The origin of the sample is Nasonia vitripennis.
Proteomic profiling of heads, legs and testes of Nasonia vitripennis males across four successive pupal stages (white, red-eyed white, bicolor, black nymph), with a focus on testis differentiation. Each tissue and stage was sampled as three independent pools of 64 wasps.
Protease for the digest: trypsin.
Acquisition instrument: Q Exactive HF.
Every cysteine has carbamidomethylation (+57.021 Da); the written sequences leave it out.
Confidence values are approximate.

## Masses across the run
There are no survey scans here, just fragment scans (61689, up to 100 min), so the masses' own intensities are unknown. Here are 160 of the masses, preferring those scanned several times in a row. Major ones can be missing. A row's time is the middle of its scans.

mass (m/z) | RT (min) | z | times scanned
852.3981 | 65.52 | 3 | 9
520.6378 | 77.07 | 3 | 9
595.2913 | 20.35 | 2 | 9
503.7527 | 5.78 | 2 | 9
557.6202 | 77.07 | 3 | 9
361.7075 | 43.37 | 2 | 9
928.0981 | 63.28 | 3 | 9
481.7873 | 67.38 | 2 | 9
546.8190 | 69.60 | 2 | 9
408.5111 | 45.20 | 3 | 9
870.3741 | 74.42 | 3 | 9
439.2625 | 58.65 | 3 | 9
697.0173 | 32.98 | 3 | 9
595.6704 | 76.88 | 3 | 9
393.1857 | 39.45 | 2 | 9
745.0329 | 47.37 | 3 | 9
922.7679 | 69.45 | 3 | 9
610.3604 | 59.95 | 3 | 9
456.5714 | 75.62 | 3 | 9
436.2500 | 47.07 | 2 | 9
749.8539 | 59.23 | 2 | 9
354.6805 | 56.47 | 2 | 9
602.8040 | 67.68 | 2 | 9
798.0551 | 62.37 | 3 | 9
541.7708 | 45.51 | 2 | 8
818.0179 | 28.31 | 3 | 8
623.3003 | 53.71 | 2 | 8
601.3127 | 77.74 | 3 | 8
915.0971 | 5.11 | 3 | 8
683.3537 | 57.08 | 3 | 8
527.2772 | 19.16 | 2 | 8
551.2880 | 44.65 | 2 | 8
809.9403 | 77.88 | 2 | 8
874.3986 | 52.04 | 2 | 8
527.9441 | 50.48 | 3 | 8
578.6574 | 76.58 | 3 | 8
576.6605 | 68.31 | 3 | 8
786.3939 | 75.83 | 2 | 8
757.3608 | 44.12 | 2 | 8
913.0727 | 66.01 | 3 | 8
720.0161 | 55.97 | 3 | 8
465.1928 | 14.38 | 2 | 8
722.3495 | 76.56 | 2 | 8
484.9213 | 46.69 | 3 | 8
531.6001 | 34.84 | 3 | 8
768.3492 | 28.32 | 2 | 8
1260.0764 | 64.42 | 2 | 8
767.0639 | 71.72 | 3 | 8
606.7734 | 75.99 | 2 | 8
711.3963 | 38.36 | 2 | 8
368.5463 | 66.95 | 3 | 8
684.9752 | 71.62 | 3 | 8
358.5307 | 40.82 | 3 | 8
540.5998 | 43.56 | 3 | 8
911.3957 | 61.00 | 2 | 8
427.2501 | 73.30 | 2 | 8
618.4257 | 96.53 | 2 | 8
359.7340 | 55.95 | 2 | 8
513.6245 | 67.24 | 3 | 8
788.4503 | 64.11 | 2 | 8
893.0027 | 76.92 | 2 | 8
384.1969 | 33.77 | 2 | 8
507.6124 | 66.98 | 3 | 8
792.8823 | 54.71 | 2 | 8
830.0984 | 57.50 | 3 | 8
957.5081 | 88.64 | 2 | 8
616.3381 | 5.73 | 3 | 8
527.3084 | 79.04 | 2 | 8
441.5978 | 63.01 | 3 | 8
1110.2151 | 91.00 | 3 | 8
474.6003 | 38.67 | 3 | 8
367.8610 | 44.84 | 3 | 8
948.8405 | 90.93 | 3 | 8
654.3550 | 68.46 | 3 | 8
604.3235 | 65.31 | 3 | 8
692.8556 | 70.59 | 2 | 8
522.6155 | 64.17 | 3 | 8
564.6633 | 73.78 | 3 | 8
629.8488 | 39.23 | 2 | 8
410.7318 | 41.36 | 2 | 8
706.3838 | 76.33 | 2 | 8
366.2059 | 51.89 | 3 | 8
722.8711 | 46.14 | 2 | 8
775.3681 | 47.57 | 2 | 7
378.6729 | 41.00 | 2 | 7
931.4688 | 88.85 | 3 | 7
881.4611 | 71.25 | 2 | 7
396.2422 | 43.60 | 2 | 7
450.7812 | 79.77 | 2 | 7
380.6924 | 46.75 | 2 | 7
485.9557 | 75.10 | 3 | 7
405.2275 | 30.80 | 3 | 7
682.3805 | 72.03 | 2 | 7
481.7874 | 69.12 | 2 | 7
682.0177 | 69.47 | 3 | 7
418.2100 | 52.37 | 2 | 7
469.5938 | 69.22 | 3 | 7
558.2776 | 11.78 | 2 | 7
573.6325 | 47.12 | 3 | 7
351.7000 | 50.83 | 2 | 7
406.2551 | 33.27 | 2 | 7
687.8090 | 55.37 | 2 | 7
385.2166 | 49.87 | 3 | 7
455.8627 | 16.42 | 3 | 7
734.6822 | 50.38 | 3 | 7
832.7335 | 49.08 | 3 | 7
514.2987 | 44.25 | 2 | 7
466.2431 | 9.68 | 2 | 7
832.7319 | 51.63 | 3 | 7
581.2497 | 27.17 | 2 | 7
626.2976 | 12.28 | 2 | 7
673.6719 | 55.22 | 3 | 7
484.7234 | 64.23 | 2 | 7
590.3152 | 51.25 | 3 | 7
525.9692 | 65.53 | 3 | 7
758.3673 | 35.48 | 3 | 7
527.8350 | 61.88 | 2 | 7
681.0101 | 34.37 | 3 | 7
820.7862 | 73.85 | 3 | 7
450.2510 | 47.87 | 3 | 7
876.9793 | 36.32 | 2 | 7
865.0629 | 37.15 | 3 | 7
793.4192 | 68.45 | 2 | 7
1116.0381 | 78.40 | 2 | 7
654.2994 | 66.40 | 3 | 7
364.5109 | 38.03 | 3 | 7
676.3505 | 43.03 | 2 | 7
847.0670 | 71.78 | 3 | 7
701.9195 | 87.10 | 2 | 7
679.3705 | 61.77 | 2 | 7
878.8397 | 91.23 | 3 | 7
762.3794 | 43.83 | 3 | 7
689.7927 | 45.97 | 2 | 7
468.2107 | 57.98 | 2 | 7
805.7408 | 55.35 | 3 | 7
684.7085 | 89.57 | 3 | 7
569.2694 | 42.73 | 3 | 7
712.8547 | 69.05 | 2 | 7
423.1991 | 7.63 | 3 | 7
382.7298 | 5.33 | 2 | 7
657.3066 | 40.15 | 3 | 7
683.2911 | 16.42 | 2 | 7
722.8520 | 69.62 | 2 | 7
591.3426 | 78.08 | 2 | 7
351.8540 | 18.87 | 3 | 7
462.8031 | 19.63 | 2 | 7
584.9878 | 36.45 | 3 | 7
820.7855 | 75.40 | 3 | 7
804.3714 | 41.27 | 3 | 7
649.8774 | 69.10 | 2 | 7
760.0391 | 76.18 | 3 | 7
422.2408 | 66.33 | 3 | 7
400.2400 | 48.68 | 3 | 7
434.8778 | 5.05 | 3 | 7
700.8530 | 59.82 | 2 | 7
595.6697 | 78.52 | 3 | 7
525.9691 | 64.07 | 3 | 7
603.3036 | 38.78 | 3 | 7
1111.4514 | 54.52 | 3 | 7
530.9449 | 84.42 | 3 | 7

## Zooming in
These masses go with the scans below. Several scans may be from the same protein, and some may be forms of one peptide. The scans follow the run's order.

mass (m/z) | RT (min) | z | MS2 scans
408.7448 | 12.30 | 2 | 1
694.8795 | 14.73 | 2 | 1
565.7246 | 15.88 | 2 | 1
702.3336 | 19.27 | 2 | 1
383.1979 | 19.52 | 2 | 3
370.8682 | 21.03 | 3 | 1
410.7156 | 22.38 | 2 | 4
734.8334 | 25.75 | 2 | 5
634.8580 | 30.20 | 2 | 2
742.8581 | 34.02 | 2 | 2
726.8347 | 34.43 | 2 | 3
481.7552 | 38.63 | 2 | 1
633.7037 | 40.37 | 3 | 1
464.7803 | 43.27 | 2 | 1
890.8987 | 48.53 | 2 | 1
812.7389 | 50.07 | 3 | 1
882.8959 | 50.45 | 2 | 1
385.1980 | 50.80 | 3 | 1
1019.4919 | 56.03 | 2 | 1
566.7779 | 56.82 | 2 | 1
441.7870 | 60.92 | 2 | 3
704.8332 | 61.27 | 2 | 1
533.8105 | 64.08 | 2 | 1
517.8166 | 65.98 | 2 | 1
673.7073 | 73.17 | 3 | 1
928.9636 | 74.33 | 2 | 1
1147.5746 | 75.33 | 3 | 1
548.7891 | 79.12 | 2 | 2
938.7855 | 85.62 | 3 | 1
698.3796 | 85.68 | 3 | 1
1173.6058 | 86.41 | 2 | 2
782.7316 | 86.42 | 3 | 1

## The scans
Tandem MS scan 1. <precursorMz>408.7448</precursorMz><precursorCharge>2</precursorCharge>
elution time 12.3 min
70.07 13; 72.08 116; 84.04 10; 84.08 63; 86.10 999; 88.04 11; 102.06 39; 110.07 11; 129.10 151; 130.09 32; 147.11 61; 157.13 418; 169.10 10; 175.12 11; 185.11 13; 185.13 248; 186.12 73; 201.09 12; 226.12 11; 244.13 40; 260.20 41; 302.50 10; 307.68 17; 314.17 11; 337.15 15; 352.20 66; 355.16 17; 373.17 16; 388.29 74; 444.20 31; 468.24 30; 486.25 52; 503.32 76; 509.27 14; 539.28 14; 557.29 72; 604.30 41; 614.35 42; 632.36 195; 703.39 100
Candidate sequences: {"LAEDKIK": "near certain, 99%"}
Protein: Large ribosomal subunit protein uL15 (100122886, A0A7M7GCN3)
Matched peaks: 84.04 (immonium E-18), 84.08 (immonium K-17), 86.10 (immonium L/I), 88.04 (immonium D), 102.06 (immonium E), 129.10 (y1-18), 130.09 (y1-17), 147.11 (y1), 157.13 (a2), 185.13 (b2), 201.09 (internal AE), 244.13 (internal DK), 260.20 (y2), 307.68 (y5-18^2+), 314.17 (b3), 352.20 (y6^2+), 355.16 (internal EDK-18), 373.17 (internal EDK), 388.29 (y3), 444.20 (internal AEDK), 486.25 (internal EDKI), 503.32 (y4), 539.28 (b5-18), 557.29 (b5), 614.35 (y5-18), 632.36 (y5), 703.39 (y6)

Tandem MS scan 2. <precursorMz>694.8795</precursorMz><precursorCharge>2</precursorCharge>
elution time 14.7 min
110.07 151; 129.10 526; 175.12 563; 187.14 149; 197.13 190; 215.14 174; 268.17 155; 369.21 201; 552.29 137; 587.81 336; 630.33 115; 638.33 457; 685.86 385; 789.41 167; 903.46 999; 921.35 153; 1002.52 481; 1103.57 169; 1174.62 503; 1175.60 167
Candidate sequences: {"ITATVNTQEQKR": "near certain, 99%"}
Protein: mitogen-activated protein kinase kinase (100120952, A0A7M7QY60)
Matched peaks: 175.12 (y1), 187.14 (a2), 197.13 (b2-18), 215.14 (b2), 268.17 (b3-18), 369.21 (b4-18), 552.29 (y9^2+), 587.81 (y10^2+), 638.33 (y11^2+), 685.86 (prec-18^2+), 789.41 (y6), 903.46 (y7), 1002.52 (y8), 1103.57 (y9), 1174.62 (y10)

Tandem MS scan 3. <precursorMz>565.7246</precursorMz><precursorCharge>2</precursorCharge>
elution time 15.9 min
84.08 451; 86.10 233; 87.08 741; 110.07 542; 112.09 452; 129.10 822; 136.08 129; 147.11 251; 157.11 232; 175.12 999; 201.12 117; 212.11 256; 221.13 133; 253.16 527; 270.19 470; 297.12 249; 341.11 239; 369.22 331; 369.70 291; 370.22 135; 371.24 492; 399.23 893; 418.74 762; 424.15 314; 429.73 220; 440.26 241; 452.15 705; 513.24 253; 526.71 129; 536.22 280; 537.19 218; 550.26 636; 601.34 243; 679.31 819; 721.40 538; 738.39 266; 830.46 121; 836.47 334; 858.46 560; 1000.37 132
Candidate sequences: not identified

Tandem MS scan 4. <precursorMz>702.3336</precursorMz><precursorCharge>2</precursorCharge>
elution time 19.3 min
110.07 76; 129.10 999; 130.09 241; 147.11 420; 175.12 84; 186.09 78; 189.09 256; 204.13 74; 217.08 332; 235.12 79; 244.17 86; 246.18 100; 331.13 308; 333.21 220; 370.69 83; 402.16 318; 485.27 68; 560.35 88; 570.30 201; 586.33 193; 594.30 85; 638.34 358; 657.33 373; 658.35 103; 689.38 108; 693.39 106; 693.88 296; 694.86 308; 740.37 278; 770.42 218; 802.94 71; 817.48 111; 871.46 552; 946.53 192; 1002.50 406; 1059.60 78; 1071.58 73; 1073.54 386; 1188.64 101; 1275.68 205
Candidate sequences: {"SENAMTISHGATGK": "near certain, 99%"}
Protein: Argininosuccinate synthase (100119510, A0A7M7G3Z3)
Matched peaks: 110.07 (immonium H), 129.10 (y1-18), 130.09 (y1-17), 147.11 (y1), 186.09 (internal NA), 189.09 (a2), 204.13 (y2), 217.08 (b2), 331.13 (b3), 402.16 (b4), 570.30 (y6), 594.30 (y12^2+), 657.33 (y7), 770.42 (y8), 871.46 (y9), 1002.50 (y10), 1073.54 (y11)

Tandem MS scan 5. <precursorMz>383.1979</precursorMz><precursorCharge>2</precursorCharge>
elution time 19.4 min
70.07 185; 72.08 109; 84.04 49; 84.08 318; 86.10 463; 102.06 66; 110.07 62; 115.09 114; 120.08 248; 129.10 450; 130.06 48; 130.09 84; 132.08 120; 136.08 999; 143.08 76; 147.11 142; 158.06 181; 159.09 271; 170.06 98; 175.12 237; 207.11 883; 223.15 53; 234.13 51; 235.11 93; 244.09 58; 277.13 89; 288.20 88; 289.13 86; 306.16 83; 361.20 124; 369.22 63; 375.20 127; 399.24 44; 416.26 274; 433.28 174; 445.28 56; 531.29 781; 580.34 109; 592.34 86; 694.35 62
Candidate sequences: no peptide assigned

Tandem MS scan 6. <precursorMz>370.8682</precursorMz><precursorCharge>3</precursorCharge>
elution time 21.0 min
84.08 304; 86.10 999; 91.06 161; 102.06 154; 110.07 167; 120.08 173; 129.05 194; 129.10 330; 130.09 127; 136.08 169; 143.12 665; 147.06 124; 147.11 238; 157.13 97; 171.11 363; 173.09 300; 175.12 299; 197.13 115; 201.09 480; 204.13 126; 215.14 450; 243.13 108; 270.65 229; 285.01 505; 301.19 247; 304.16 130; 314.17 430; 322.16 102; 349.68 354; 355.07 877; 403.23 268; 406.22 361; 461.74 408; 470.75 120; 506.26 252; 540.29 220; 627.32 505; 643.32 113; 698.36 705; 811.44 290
Candidate sequences: {"VAELASHVER": "near certain, 99%"}
Protein: Thioredoxin domain-containing protein 9 (A0A7M7QD02)
Matched peaks: 86.10 (immonium L/I), 102.06 (immonium E), 110.07 (immonium H), 143.12 (a2), 171.11 (b2), 173.09 (internal AE-28), 175.12 (y1), 201.09 (internal AE), 215.14 (internal EL-28), 243.13 (internal EL), 270.65 (y4^2+), 304.16 (y2), 314.17 (y5^2+), 349.68 (y6^2+), 403.23 (y3), 406.22 (y7^2+), 461.74 (y8-18^2+), 470.75 (y8^2+), 506.26 (y9^2+), 540.29 (y4), 627.32 (y5), 698.36 (y6), 811.44 (y7)

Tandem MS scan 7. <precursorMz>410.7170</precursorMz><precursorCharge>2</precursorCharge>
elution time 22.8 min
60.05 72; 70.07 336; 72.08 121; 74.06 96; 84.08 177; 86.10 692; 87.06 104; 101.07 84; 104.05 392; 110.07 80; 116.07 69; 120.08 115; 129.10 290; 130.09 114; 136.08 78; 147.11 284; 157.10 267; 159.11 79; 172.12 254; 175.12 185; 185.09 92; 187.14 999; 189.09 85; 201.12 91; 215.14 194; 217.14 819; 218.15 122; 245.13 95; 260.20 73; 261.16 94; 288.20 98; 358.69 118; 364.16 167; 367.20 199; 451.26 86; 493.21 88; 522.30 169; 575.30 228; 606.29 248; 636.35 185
Candidate sequences: {"SPNAYIR": "very likely, 90%"}
Protein: AP-1 complex subunit gamma (A0A7M7M1Q0)
Matched peaks: 60.05 (a1), 70.07 (immonium P), 86.10 (immonium L/I), 87.06 (immonium N), 136.08 (immonium Y), 157.10 (a2), 175.12 (y1), 185.09 (b2), 288.20 (y2), 358.69 (y6-17^2+), 367.20 (y6^2+), 451.26 (y3), 522.30 (y4), 636.35 (y5)

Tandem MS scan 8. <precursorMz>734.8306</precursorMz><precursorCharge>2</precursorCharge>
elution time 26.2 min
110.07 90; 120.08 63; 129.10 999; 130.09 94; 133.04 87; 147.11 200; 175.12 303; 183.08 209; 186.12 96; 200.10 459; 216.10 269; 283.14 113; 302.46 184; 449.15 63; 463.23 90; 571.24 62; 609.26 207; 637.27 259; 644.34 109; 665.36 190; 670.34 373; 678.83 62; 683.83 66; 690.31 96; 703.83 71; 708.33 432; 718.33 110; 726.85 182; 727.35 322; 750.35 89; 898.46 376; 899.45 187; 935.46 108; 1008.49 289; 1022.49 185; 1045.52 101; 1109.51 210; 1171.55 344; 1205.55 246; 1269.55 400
Candidate sequences: {"AQCSSNIVM(ox)SAER": "near certain, 99%"}
Protein: AP-1 complex subunit gamma (A0A7M7M1Q0)
Matched peaks: 133.04 (immonium C(cam)), 175.12 (y1), 183.08 (b2-17), 200.10 (b2), 449.15 (internal CSSN), 609.26 (y5), 644.34 (y6-64), 708.33 (y6), 935.46 (y8), 1022.49 (y9), 1045.52 (y10-64), 1205.55 (y11-64), 1269.55 (y11)

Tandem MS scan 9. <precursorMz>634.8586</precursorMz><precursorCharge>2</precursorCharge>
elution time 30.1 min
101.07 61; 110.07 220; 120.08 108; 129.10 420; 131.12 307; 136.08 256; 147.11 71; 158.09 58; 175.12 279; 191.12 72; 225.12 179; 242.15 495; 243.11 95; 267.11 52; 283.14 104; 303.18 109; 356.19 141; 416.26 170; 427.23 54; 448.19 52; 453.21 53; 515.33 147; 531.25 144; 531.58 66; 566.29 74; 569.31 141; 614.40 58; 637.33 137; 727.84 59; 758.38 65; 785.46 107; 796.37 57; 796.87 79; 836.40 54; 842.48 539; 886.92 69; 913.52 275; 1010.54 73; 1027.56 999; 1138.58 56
Candidate sequences: {"IQNAGGNVVIQR": "near certain, 99%"}
Protein: PPM-type phosphatase domain-containing protein (100123349, A0A7M7LMM6)
Matched peaks: 101.07 (immonium Q), 158.09 (y1-17), 175.12 (y1), 225.12 (b2-17), 242.15 (b2), 243.11 (internal QN), 303.18 (y2), 356.19 (b3), 416.26 (y3), 427.23 (b4), 515.33 (y4), 614.40 (y5), 785.46 (y7), 842.48 (y8), 913.52 (y9), 1010.54 (y10-17), 1027.56 (y10), 1138.58 (y11-17)

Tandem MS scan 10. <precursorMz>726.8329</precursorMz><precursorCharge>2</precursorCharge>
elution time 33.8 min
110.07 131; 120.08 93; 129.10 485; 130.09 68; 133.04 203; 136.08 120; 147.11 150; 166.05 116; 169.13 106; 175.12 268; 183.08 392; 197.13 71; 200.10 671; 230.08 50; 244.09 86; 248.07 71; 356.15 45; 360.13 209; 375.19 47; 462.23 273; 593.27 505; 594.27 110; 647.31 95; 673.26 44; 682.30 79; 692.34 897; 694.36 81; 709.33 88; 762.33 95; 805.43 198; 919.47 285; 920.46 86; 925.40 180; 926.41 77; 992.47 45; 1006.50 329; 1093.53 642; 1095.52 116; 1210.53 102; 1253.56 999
Relative to scan 8, the neutral mass is about 16.00 Da lighter. Shared peaks include that scan's b2 and y1. Moved by the same mass: that scan's y5 to 593.27, y6 to 692.34, y8 to 919.47, y9 to 1006.50, y11 to 1253.56.
Candidate sequences: {"AQCSSNIVMSAER": "near certain, 99%"}
Protein: AP-1 complex subunit gamma (A0A7M7M1Q0)
Matched peaks: 133.04 (immonium C(cam)), 175.12 (y1), 183.08 (b2-17), 200.10 (b2), 248.07 (internal CS), 360.13 (b3), 375.19 (y3), 462.23 (y4), 593.27 (y5), 682.30 (y12-18^2+), 692.34 (y6), 805.43 (y7), 919.47 (y8), 1006.50 (y9), 1093.53 (y10), 1253.56 (y11)

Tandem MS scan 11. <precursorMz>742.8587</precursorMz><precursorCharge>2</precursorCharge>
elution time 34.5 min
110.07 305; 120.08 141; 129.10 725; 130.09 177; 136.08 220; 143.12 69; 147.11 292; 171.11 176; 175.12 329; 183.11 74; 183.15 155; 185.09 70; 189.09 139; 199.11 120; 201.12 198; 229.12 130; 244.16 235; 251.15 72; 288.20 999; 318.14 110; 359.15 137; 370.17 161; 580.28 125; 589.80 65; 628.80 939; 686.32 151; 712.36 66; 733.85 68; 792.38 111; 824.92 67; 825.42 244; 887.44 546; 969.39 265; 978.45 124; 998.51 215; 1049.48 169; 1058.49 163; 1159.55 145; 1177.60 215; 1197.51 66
Candidate sequences: {"IDPTGNPSHYDIR": "near certain, 99%"}
Protein: mitogen-activated protein kinase kinase (100120952, A0A7M7QY60)
Matched peaks: 110.07 (immonium H), 136.08 (immonium Y), 171.11 (internal PT-28), 175.12 (y1), 185.09 (internal PS), 199.11 (internal PT), 201.12 (a2), 229.12 (b2), 288.20 (y2), 370.17 (internal PTGN), 580.28 (y10^2+), 628.80 (y11^2+), 686.32 (y12^2+), 733.85 (prec-18^2+), 887.44 (y7), 1058.49 (y9), 1159.55 (y10), 1197.51 (b11)

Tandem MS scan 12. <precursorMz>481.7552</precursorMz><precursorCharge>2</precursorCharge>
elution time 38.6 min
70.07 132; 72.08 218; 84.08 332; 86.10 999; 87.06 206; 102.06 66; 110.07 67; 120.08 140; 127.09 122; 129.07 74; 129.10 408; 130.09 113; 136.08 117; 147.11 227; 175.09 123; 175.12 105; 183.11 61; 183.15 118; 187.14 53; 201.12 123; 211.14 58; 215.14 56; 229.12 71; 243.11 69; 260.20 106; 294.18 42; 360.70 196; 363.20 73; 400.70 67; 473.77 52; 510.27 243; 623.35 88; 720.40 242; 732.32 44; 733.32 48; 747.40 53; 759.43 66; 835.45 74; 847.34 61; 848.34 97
Candidate sequences: {"AGNPIFSTR": "near certain, 99%"}
Protein: PPM-type phosphatase domain-containing protein (100123349, A0A7M7LMM6)
Matched peaks: 70.07 (immonium P), 86.10 (immonium L/I), 87.06 (immonium N), 120.08 (immonium F), 129.07 (b2), 175.12 (y1), 183.15 (internal PI-28), 211.14 (internal PI), 243.11 (b3), 360.70 (y6^2+), 363.20 (y3), 510.27 (y4), 623.35 (y5), 720.40 (y6)

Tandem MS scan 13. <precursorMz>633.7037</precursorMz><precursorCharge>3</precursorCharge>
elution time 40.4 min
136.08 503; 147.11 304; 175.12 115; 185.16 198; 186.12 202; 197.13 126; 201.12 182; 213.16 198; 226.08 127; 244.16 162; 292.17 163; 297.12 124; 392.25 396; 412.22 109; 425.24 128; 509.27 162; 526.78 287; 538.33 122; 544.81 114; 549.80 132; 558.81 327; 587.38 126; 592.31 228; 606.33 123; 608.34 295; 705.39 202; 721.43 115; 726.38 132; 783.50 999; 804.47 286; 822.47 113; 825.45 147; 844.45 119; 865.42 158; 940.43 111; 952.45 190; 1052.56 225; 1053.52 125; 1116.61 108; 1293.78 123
Candidate sequences: {"YKDAKPEGKVPVIDLVK": "very likely, 90%"}
Protein: Large ribosomal subunit protein uL15 (100122886, A0A7M7GCN3)
Matched peaks: 136.08 (immonium Y), 147.11 (y1), 185.16 (internal VI-28), 186.12 (internal GK), 197.13 (internal VP), 213.16 (internal VI), 292.17 (b2), 392.25 (y7^2+), 412.22 (internal DAKP), 425.24 (internal PVID), 509.27 (b9^2+), 538.33 (internal PVIDL), 549.80 (b10-18^2+), 558.81 (b10^2+), 587.38 (y5), 606.33 (b5), 608.34 (internal PEGKVP), 783.50 (y7), 804.47 (y15^2+), 1116.61 (b10), 1293.78 (y12)

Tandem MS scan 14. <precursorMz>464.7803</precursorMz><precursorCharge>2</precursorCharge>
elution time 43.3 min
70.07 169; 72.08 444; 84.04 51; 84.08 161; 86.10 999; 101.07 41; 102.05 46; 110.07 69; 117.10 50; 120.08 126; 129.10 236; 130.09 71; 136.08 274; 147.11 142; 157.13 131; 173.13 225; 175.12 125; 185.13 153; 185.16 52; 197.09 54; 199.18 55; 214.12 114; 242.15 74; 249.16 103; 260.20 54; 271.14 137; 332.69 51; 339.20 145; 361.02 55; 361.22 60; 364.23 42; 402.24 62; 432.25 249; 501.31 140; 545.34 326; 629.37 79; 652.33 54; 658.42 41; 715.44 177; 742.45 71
Candidate sequences: {"VNGLLAVSR": "near certain, 99%"}
Protein: PPM-type phosphatase domain-containing protein (100123349, A0A7M7LMM6)
Matched peaks: 72.08 (immonium V), 86.10 (immonium L/I), 175.12 (y1), 197.09 (b2-17), 214.12 (b2), 271.14 (b3), 361.22 (y3), 432.25 (y4), 545.34 (y5), 658.42 (y6), 715.44 (y7)
Likely also present: LALQVVQR (2+, m/z 463.79): 185.13 (b2), 402.24 (y3), 501.31 (y4), 629.37 (y5), 742.45 (y6)

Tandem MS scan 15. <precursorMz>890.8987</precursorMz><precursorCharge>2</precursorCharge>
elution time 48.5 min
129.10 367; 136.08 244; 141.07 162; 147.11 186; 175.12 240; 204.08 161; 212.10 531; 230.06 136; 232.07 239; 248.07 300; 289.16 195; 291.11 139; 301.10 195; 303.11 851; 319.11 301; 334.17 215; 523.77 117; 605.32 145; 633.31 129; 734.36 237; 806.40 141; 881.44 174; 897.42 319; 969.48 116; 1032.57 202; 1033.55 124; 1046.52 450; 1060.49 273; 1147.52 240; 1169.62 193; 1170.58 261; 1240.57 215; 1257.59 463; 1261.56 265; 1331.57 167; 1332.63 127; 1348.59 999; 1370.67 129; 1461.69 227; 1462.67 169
Candidate sequences: {"CAALM(ox)AEPDELYPER": "very likely, 90%"}
Protein: Ubiquitin carboxyl-terminal hydrolase MINDY (100117171, A0A7M7IS22)
Matched peaks: 136.08 (immonium Y), 175.12 (y1), 232.07 (b2), 303.11 (b3), 806.40 (y6), 1147.52 (y9)

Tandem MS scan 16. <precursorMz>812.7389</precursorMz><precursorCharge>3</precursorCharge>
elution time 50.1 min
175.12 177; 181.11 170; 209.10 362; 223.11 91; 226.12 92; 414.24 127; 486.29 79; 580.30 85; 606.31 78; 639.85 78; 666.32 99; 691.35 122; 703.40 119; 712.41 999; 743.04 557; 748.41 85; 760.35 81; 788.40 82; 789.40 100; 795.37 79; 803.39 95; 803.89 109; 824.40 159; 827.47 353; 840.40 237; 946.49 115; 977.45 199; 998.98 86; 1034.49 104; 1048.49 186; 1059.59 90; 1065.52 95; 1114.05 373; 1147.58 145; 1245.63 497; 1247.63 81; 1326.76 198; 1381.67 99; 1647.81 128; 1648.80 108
Candidate sequences: no peptide assigned

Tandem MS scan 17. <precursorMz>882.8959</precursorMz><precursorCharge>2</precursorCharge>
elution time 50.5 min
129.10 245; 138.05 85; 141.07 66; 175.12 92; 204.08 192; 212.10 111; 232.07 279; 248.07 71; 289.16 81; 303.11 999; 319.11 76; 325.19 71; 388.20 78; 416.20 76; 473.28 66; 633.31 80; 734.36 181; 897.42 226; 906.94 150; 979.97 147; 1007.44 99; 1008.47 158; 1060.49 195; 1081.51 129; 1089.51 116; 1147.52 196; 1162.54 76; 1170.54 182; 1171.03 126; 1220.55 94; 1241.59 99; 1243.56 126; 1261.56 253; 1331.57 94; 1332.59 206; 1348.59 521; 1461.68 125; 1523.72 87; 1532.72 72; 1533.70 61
Candidate sequences: {"CAAISNSYYTCAINR isolated at M+1": "very likely, 90%"}
Protein: Beta-ureidopropionase (100113520, A0A7M7G525)
Matched peaks: 175.12 (y1), 204.08 (a2), 232.07 (b2), 289.16 (y2), 303.11 (b3), 388.20 (a4), 416.20 (b4), 473.28 (y4), 633.31 (y5), 734.36 (y6), 897.42 (y7), 1060.49 (y8), 1147.52 (y9), 1243.56 (y10-18), 1261.56 (y10), 1331.57 (y11-17), 1348.59 (y11), 1461.68 (y12), 1532.72 (y13)

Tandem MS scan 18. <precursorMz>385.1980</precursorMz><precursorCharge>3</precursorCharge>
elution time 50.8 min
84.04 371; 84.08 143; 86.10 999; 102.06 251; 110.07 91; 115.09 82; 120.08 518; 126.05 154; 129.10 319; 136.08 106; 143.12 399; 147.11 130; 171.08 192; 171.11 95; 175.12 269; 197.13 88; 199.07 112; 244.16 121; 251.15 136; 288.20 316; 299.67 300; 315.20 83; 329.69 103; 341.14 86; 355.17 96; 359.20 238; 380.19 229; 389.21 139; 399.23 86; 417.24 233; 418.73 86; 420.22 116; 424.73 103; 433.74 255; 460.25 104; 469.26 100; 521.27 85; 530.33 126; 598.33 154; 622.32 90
Candidate sequences: not identified

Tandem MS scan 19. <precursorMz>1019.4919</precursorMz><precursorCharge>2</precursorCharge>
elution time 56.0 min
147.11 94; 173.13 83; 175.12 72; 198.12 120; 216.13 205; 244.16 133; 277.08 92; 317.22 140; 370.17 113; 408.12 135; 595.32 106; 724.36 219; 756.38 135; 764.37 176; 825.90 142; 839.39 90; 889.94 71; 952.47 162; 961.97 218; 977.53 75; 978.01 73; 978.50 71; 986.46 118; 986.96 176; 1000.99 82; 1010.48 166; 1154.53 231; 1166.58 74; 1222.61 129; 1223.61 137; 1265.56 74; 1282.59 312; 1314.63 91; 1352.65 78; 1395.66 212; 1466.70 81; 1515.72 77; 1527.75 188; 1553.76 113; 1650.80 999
Candidate sequences: unidentified

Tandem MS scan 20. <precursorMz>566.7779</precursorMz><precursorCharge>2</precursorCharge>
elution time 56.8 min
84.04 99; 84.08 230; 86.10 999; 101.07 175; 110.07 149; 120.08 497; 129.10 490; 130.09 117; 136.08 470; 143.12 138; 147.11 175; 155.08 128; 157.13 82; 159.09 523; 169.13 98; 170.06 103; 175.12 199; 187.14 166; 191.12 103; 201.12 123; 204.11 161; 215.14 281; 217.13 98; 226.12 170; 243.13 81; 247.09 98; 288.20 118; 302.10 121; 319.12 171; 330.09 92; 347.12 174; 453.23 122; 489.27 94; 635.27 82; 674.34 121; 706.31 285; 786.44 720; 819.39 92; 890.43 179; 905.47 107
Candidate sequences: {"WCPSLNLDK": "very likely, 90%"}
Protein: Large ribosomal subunit protein uL15 (100122886, A0A7M7GCN3)
Matched peaks: 84.08 (immonium K-17), 86.10 (immonium L/I), 129.10 (y1-18), 130.09 (y1-17), 147.11 (y1), 159.09 (immonium W), 319.12 (a2), 347.12 (b2), 489.27 (y4), 786.44 (y7)

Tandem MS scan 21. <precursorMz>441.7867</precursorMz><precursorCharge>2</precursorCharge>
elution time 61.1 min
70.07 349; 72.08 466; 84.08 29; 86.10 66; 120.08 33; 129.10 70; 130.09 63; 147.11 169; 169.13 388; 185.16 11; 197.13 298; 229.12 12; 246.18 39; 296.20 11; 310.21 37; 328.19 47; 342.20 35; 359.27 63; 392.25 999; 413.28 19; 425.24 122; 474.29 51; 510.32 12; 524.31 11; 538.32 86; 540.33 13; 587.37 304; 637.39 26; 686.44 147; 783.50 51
Compared with scan 13, this peptide measures about 1016.53 Da lighter. Recurring here: scan 13's y1, y5, y7 and y7^2+.
Candidate sequences: {"VPVIDLVK": "near certain, 99%"}
Protein: Large ribosomal subunit protein uL15 (100122886, A0A7M7GCN3)
Matched peaks: 70.07 (immonium P), 72.08 (immonium V), 84.08 (immonium K-17), 86.10 (immonium L/I), 129.10 (y1-18), 130.09 (y1-17), 147.11 (y1), 169.13 (a2), 197.13 (b2), 229.12 (internal ID), 246.18 (y2), 296.20 (b3), 310.21 (internal PVI), 328.19 (internal VID), 342.20 (internal IDL), 359.27 (y3), 392.25 (y7^2+), 425.24 (internal PVID), 474.29 (y4), 524.31 (b5), 538.32 (internal PVIDL), 587.37 (y5), 637.39 (b6), 686.44 (y6), 783.50 (y7)

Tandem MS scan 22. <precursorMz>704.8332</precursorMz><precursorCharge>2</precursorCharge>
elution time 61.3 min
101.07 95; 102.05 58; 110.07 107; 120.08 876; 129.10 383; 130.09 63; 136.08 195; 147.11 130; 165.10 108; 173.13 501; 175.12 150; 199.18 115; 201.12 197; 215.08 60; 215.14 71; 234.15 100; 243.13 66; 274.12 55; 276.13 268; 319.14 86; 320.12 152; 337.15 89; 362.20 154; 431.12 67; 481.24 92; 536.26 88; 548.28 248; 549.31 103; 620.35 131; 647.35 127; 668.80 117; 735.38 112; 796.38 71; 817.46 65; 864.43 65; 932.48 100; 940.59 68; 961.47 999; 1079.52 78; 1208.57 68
Candidate sequences: {"GDFQPEDAGGFIR": "very likely, 90%"}
Protein: Argininosuccinate synthase (100119510, A0A7M7G3Z3)
Matched peaks: 101.07 (immonium Q), 102.05 (immonium E), 120.08 (immonium F), 175.12 (y1), 276.13 (internal FQ), 320.12 (b3), 481.24 (y9^2+), 536.26 (y10-18^2+), 549.31 (y5), 620.35 (y6), 735.38 (y7), 864.43 (y8), 961.47 (y9)
Likely also present: SIEM(ox)DGLVWGASK (2+, m/z 704.84): 147.11 (y1), 201.12 (b2), 234.15 (y2), 362.20 (y4), 548.28 (y5), 647.35 (y6), 932.48 (y9), 1208.57 (y11)

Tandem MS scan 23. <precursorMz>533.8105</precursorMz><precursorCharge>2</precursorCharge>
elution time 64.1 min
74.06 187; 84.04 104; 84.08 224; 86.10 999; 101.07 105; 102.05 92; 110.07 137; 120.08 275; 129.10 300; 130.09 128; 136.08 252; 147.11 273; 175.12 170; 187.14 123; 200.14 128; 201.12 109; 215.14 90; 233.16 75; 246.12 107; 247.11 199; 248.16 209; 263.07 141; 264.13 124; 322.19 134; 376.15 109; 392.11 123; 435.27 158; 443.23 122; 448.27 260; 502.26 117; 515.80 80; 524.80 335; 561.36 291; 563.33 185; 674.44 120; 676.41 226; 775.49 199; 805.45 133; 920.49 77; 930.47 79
Candidate sequences: {"QYTLLSLTK": "near certain, 99%"}
Protein: AP-1 complex subunit gamma (A0A7M7M1Q0)
Matched peaks: 74.06 (immonium T), 84.04 (immonium Q-17), 84.08 (immonium K-17), 86.10 (immonium L/I), 101.07 (a1), 129.10 (y1-18), 130.09 (y1-17), 136.08 (immonium Y), 147.11 (y1), 187.14 (internal TL-28), 201.12 (internal LS), 215.14 (internal TL), 248.16 (y2), 264.13 (a2), 376.15 (b3-17), 448.27 (y4), 524.80 (prec-18^2+), 561.36 (y5), 674.44 (y6), 775.49 (y7)
Likely also present: M(ox)DELQLFR (2+, m/z 534.26): 175.12 (y1), 263.07 (b2), 322.19 (y2), 392.11 (b3), 435.27 (y3), 563.33 (y4), 676.41 (y5), 805.45 (y6)

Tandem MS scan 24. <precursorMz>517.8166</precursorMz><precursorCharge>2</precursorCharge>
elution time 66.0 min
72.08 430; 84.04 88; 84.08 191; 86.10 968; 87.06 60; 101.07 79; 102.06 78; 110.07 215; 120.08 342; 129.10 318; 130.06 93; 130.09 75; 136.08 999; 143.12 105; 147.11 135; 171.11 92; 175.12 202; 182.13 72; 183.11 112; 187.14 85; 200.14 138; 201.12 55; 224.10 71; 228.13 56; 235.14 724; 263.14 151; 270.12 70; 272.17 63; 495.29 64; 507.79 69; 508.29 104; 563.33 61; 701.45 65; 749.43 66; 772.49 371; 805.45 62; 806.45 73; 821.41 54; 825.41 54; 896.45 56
Candidate sequences: {"YVALNTLLK": "very likely, 90%"}
Protein: AP-1 complex subunit gamma (A0A7M7M1Q0)
Matched peaks: 72.08 (immonium V), 84.08 (immonium K-17), 86.10 (immonium L/I), 87.06 (immonium N), 129.10 (y1-18), 130.09 (y1-17), 136.08 (immonium Y), 143.12 (internal VA-28), 147.11 (y1), 171.11 (internal VA), 200.14 (internal LN-28), 228.13 (internal LN), 235.14 (a2), 263.14 (b2), 701.45 (y6), 772.49 (y7)

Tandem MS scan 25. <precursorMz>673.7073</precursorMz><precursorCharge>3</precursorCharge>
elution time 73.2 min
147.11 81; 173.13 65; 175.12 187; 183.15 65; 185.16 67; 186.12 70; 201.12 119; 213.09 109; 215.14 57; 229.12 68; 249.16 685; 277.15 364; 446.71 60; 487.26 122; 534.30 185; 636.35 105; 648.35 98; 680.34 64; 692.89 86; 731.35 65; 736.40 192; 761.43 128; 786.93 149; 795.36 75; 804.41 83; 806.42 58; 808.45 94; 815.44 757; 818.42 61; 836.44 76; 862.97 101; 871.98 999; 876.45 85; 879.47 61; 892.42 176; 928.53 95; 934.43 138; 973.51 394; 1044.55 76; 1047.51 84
Candidate sequences: {"YLLGTSLARPCISEGLIR": "near certain, 99%"}
Protein: Argininosuccinate synthase (100119510, A0A7M7G3Z3)
Matched peaks: 173.13 (internal SL-28), 175.12 (y1), 201.12 (internal SL), 249.16 (a2), 277.15 (b2), 636.35 (y11^2+), 692.89 (y12^2+), 736.40 (y13^2+), 786.93 (y14^2+), 815.44 (y15^2+), 871.98 (y16^2+), 928.53 (y17^2+), 1044.55 (y9)
Likely also present: MKGPIYDEIPDLNPVYR (3+, m/z 674.01): 534.30 (y4), 648.35 (y5), 761.43 (y6), 934.43 (b8), 973.51 (y8), 1047.51 (b9)

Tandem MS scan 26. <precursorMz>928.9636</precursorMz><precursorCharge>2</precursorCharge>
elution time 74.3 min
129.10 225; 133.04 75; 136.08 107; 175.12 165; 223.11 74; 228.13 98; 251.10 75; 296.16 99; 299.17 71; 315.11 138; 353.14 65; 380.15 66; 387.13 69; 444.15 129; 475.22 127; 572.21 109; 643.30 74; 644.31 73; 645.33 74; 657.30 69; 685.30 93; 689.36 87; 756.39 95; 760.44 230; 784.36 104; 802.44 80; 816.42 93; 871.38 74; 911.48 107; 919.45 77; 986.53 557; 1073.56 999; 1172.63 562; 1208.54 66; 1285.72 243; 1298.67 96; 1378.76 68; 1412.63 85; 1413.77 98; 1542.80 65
Candidate sequences: {"GPCEQLVSPEPEIFVR": "near certain, 99%"}
Protein: PPM-type phosphatase domain-containing protein (100123349, A0A7M7LMM6)
Matched peaks: 133.04 (immonium C(cam)), 175.12 (y1), 315.11 (b3), 387.13 (internal PCE), 444.15 (b4), 572.21 (b5), 657.30 (a6), 685.30 (b6), 760.44 (y6), 784.36 (b7), 986.53 (y8), 1073.56 (y9), 1172.63 (y10), 1285.72 (y11), 1413.77 (y12), 1542.80 (y13)

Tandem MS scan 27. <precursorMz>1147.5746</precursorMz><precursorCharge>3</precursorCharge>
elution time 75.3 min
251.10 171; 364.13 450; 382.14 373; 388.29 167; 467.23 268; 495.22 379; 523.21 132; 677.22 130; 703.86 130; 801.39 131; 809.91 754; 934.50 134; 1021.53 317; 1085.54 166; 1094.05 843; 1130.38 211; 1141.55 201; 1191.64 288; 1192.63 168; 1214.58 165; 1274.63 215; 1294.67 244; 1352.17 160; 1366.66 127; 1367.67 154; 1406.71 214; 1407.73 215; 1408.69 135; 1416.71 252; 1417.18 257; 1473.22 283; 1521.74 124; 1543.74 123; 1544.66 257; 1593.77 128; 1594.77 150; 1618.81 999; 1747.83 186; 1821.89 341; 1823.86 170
Candidate sequences: unknown

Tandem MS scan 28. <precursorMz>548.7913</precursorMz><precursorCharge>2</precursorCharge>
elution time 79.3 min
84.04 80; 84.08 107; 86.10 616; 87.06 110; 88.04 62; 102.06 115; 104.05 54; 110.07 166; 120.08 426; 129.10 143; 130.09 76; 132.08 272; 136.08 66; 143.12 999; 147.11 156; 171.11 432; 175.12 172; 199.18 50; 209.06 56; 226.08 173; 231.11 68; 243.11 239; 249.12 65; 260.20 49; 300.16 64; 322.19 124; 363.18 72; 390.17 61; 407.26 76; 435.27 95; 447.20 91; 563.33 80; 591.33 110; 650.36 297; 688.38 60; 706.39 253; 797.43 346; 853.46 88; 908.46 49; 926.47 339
Candidate sequences: {"GIEFSQLFR": "near certain, 99%"}
Protein: AP-1 complex subunit gamma (A0A7M7M1Q0)
Matched peaks: 84.04 (immonium E-18), 86.10 (immonium L/I), 102.06 (immonium E), 120.08 (immonium F), 143.12 (a2), 171.11 (b2), 175.12 (y1), 300.16 (b3), 322.19 (y2), 435.27 (y3), 563.33 (y4), 650.36 (y5), 797.43 (y6), 908.46 (y7-18), 926.47 (y7)

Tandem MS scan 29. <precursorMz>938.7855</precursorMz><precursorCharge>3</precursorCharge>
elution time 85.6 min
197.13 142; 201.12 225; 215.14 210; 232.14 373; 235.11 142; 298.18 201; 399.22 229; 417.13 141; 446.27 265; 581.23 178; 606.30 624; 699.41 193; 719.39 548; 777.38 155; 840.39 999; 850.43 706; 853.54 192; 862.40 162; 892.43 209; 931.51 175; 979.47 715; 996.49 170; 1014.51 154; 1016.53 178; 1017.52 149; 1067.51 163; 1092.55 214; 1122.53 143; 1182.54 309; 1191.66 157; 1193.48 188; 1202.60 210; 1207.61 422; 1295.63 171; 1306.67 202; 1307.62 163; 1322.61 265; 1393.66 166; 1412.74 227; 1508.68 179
Candidate sequences: {"TTITIGDKTFEVDADDLEMLCTLGR": "near certain, 98%"}
Protein: mitogen-activated protein kinase kinase (100120952, A0A7M7QY60)
Matched peaks: 197.13 (internal TI-18), 215.14 (internal TI), 232.14 (y2), 298.18 (b3-18), 399.22 (b4-18), 417.13 (internal DADD), 446.27 (y4), 606.30 (y5), 719.39 (y6), 850.43 (y7), 931.51 (b9), 979.47 (y8), 1092.55 (y9), 1322.61 (y11), 1508.68 (y13)

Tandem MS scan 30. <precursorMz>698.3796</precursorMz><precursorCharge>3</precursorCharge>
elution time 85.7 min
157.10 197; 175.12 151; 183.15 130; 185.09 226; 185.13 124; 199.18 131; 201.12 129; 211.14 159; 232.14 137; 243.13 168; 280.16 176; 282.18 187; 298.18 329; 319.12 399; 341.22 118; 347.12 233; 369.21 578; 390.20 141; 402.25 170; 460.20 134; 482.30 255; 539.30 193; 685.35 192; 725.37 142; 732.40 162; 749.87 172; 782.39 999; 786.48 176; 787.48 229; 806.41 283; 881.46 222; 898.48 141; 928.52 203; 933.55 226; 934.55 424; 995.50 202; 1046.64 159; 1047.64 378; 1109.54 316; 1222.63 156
Candidate sequences: {"SPLAIIEFLNNVGGEHGIGR": "near certain, 99%"}
Protein: Argininosuccinate synthase (100119510, A0A7M7G3Z3)
Matched peaks: 157.10 (a2), 175.12 (y1), 183.15 (internal PL-28), 185.09 (b2), 185.13 (internal LA), 211.14 (internal PL), 232.14 (y2), 243.13 (internal IE), 280.16 (b3-18), 282.18 (internal PLA), 298.18 (b3), 341.22 (a4), 369.21 (b4), 390.20 (internal IEF), 402.25 (y4), 482.30 (b5), 539.30 (y5), 685.35 (y13^2+), 725.37 (y7), 749.87 (y14^2+), 782.39 (y8), 806.41 (y15^2+), 881.46 (y9), 898.48 (y17^2+), 995.50 (y10), 1109.54 (y11), 1222.63 (y12)
Likely also present: CWLFATLNVIR (2+, m/z 696.88): 347.12 (b2), 460.20 (b3), 786.48 (y7), 933.55 (y8), 1046.64 (y9)

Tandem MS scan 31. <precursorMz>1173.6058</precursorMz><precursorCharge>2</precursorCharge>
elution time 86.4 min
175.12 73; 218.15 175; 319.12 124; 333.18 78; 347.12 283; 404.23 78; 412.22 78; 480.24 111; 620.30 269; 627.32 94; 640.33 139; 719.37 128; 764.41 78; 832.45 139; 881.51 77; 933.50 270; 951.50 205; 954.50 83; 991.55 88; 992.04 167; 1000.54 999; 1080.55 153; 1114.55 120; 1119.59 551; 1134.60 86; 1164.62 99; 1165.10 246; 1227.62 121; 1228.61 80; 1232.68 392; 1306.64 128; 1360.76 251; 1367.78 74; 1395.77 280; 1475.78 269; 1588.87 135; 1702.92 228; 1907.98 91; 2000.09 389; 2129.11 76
Compared with scan 20, the neutral mass is about 1213.66 Da heavier. The peaks in common include that scan's b2. Moved by the same mass: scan 20's y1 to 1360.76 (y11 here), y4 to 1702.92 (y14 here), y7 to 2000.09 (y17 here).
Candidate sequences: {"WCPSLNLDKLWTLVSEQTR": "very likely, 90%"}
Protein: Large ribosomal subunit protein uL15 (100122886, A0A7M7GCN3)
Matched peaks: 175.12 (y1), 319.12 (a2), 347.12 (b2), 404.23 (y3), 412.22 (internal PSLN), 620.30 (y5), 640.33 (internal PSLNLD), 719.37 (y6), 832.45 (y7), 933.50 (y8), 991.55 (y17-18^2+), 992.04 (y17-17^2+), 1000.54 (y17^2+), 1080.55 (y18^2+), 1119.59 (y9), 1165.10 (prec-17^2+), 1227.62 (b10), 1232.68 (y10), 1360.76 (y11), 1475.78 (y12), 1588.87 (y13), 1702.92 (y14), 2000.09 (y17)
Likely also present: YIRLPAIYEIYPNLFFDAK (2+, m/z 1173.64): 218.15 (y2), 333.18 (y3), 951.50 (y8), 1114.55 (y9), 1395.77 (b11), 2129.11 (b17)

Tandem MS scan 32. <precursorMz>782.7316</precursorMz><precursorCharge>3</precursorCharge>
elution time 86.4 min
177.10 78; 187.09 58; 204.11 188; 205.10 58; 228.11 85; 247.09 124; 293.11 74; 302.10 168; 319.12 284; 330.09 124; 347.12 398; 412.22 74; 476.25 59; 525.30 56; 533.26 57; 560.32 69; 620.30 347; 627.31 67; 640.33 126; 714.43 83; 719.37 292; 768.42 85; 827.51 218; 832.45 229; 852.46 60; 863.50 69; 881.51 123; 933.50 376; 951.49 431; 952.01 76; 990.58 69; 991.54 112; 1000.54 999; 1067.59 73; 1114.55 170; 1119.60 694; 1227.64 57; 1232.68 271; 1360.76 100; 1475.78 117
The same neutral mass as scan 31, at another charge and at about the same time. Recurring here: that scan's b2, y5, y6, y7, y8, y11, y12 and y17^2+.
Candidate sequences: {"WCPSLNLDKLWTLVSEQTR": "near certain, 99%"}
Protein: Large ribosomal subunit protein uL15 (100122886, A0A7M7GCN3)
Matched peaks: 319.12 (a2), 347.12 (b2), 412.22 (internal PSLN), 525.30 (internal PSLNL), 533.26 (y4), 620.30 (y5), 640.33 (internal PSLNLD), 719.37 (y6), 832.45 (y7), 933.50 (y8), 952.01 (y16^2+), 991.54 (y17-18^2+), 1000.54 (y17^2+), 1360.76 (y11), 1475.78 (y12)
Likely also present: YIRLPAIYEIYPNLFFDAK (3+, m/z 782.76): 627.31 (y5), 714.43 (b6), 827.51 (b7), 951.49 (y8), 990.58 (b8), 1114.55 (y9), 1227.64 (y10)

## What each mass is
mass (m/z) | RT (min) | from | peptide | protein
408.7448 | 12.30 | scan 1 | LAEDKIK | Large ribosomal subunit protein uL15 (A0A7M7GCN3)
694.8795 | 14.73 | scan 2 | ITATVNTQEQKR | mitogen-activated protein kinase kinase (A0A7M7QY60)
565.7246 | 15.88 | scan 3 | unassigned | -
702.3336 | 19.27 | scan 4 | SENAMTISHGATGK | Argininosuccinate synthase (A0A7M7G3Z3)
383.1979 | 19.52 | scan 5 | unassigned | -
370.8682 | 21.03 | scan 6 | VAELASHVER | Thioredoxin domain-containing protein 9 (A0A7M7QD02)
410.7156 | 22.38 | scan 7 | SPNAYIR | AP-1 complex subunit gamma (A0A7M7M1Q0)
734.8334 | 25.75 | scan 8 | AQCSSNIVM(ox)SAER | AP-1 complex subunit gamma (A0A7M7M1Q0)
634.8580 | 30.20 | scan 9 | IQNAGGNVVIQR | PPM-type phosphatase domain-containing protein (A0A7M7LMM6)
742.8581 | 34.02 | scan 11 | IDPTGNPSHYDIR | mitogen-activated protein kinase kinase (A0A7M7QY60)
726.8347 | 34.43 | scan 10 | AQCSSNIVMSAER | AP-1 complex subunit gamma (A0A7M7M1Q0)
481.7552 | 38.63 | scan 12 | AGNPIFSTR | PPM-type phosphatase domain-containing protein (A0A7M7LMM6)
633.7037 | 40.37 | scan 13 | YKDAKPEGKVPVIDLVK | Large ribosomal subunit protein uL15 (A0A7M7GCN3)
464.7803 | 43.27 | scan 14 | VNGLLAVSR | PPM-type phosphatase domain-containing protein (A0A7M7LMM6)
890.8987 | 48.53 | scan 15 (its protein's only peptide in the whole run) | CAALM(ox)AEPDELYPER | Ubiquitin carboxyl-terminal hydrolase MINDY (A0A7M7IS22) (rests on one peptide)
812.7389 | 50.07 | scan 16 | unassigned | -
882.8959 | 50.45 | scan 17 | CAAISNSYYTCAINR isolated at M+1 | Beta-ureidopropionase (A0A7M7G525)
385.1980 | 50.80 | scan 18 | unassigned | -
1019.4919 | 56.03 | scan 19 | unassigned | -
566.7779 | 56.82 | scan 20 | WCPSLNLDK | Large ribosomal subunit protein uL15 (A0A7M7GCN3)
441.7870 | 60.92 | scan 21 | VPVIDLVK | Large ribosomal subunit protein uL15 (A0A7M7GCN3)
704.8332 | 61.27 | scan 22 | GDFQPEDAGGFIR | Argininosuccinate synthase (A0A7M7G3Z3)
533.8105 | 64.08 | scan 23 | QYTLLSLTK | AP-1 complex subunit gamma (A0A7M7M1Q0)
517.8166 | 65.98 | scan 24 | YVALNTLLK | AP-1 complex subunit gamma (A0A7M7M1Q0)
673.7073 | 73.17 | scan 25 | YLLGTSLARPCISEGLIR | Argininosuccinate synthase (A0A7M7G3Z3)
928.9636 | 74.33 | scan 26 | GPCEQLVSPEPEIFVR | PPM-type phosphatase domain-containing protein (A0A7M7LMM6)
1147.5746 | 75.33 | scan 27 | unassigned | -
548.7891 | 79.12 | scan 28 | GIEFSQLFR | AP-1 complex subunit gamma (A0A7M7M1Q0)
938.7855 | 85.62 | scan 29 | TTITIGDKTFEVDADDLEMLCTLGR | mitogen-activated protein kinase kinase (A0A7M7QY60)
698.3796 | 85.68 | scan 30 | SPLAIIEFLNNVGGEHGIGR | Argininosuccinate synthase (A0A7M7G3Z3)
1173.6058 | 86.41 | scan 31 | WCPSLNLDKLWTLVSEQTR | Large ribosomal subunit protein uL15 (A0A7M7GCN3)
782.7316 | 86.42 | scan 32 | WCPSLNLDKLWTLVSEQTR | Large ribosomal subunit protein uL15 (A0A7M7GCN3)

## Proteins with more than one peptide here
- Scans 1, 13, 20, 21, 31 and 32: 5 peptides of Large ribosomal subunit protein uL15 (100122886, A0A7M7GCN3). These scans cover residues 69-87, 90-106 and 133-139 of its 149 residues.
- Scans 2, 11 and 29: 3 peptides of mitogen-activated protein kinase kinase (100120952, A0A7M7QY60). These scans cover residues 34-58, 81-92 and 222-234 of its 338 residues.
- Scans 4, 22, 25 and 30: 4 peptides of Argininosuccinate synthase (100119510, A0A7M7G3Z3). These scans cover residues 103-120, 124-137, 262-281 and 397-409 of its 427 residues.
- Scans 7, 8, 10, 23, 24 and 28: 5 peptides of AP-1 complex subunit gamma (A0A7M7M1Q0). These scans cover residues 180-186, 364-372, 436-448, 565-573 and 611-619 of its 881 residues.
- Scans 9, 12, 14 and 26: 4 peptides of PPM-type phosphatase domain-containing protein (100123349, A0A7M7LMM6). These scans cover residues 147-155, 168-188 and 202-217 of its 377 residues.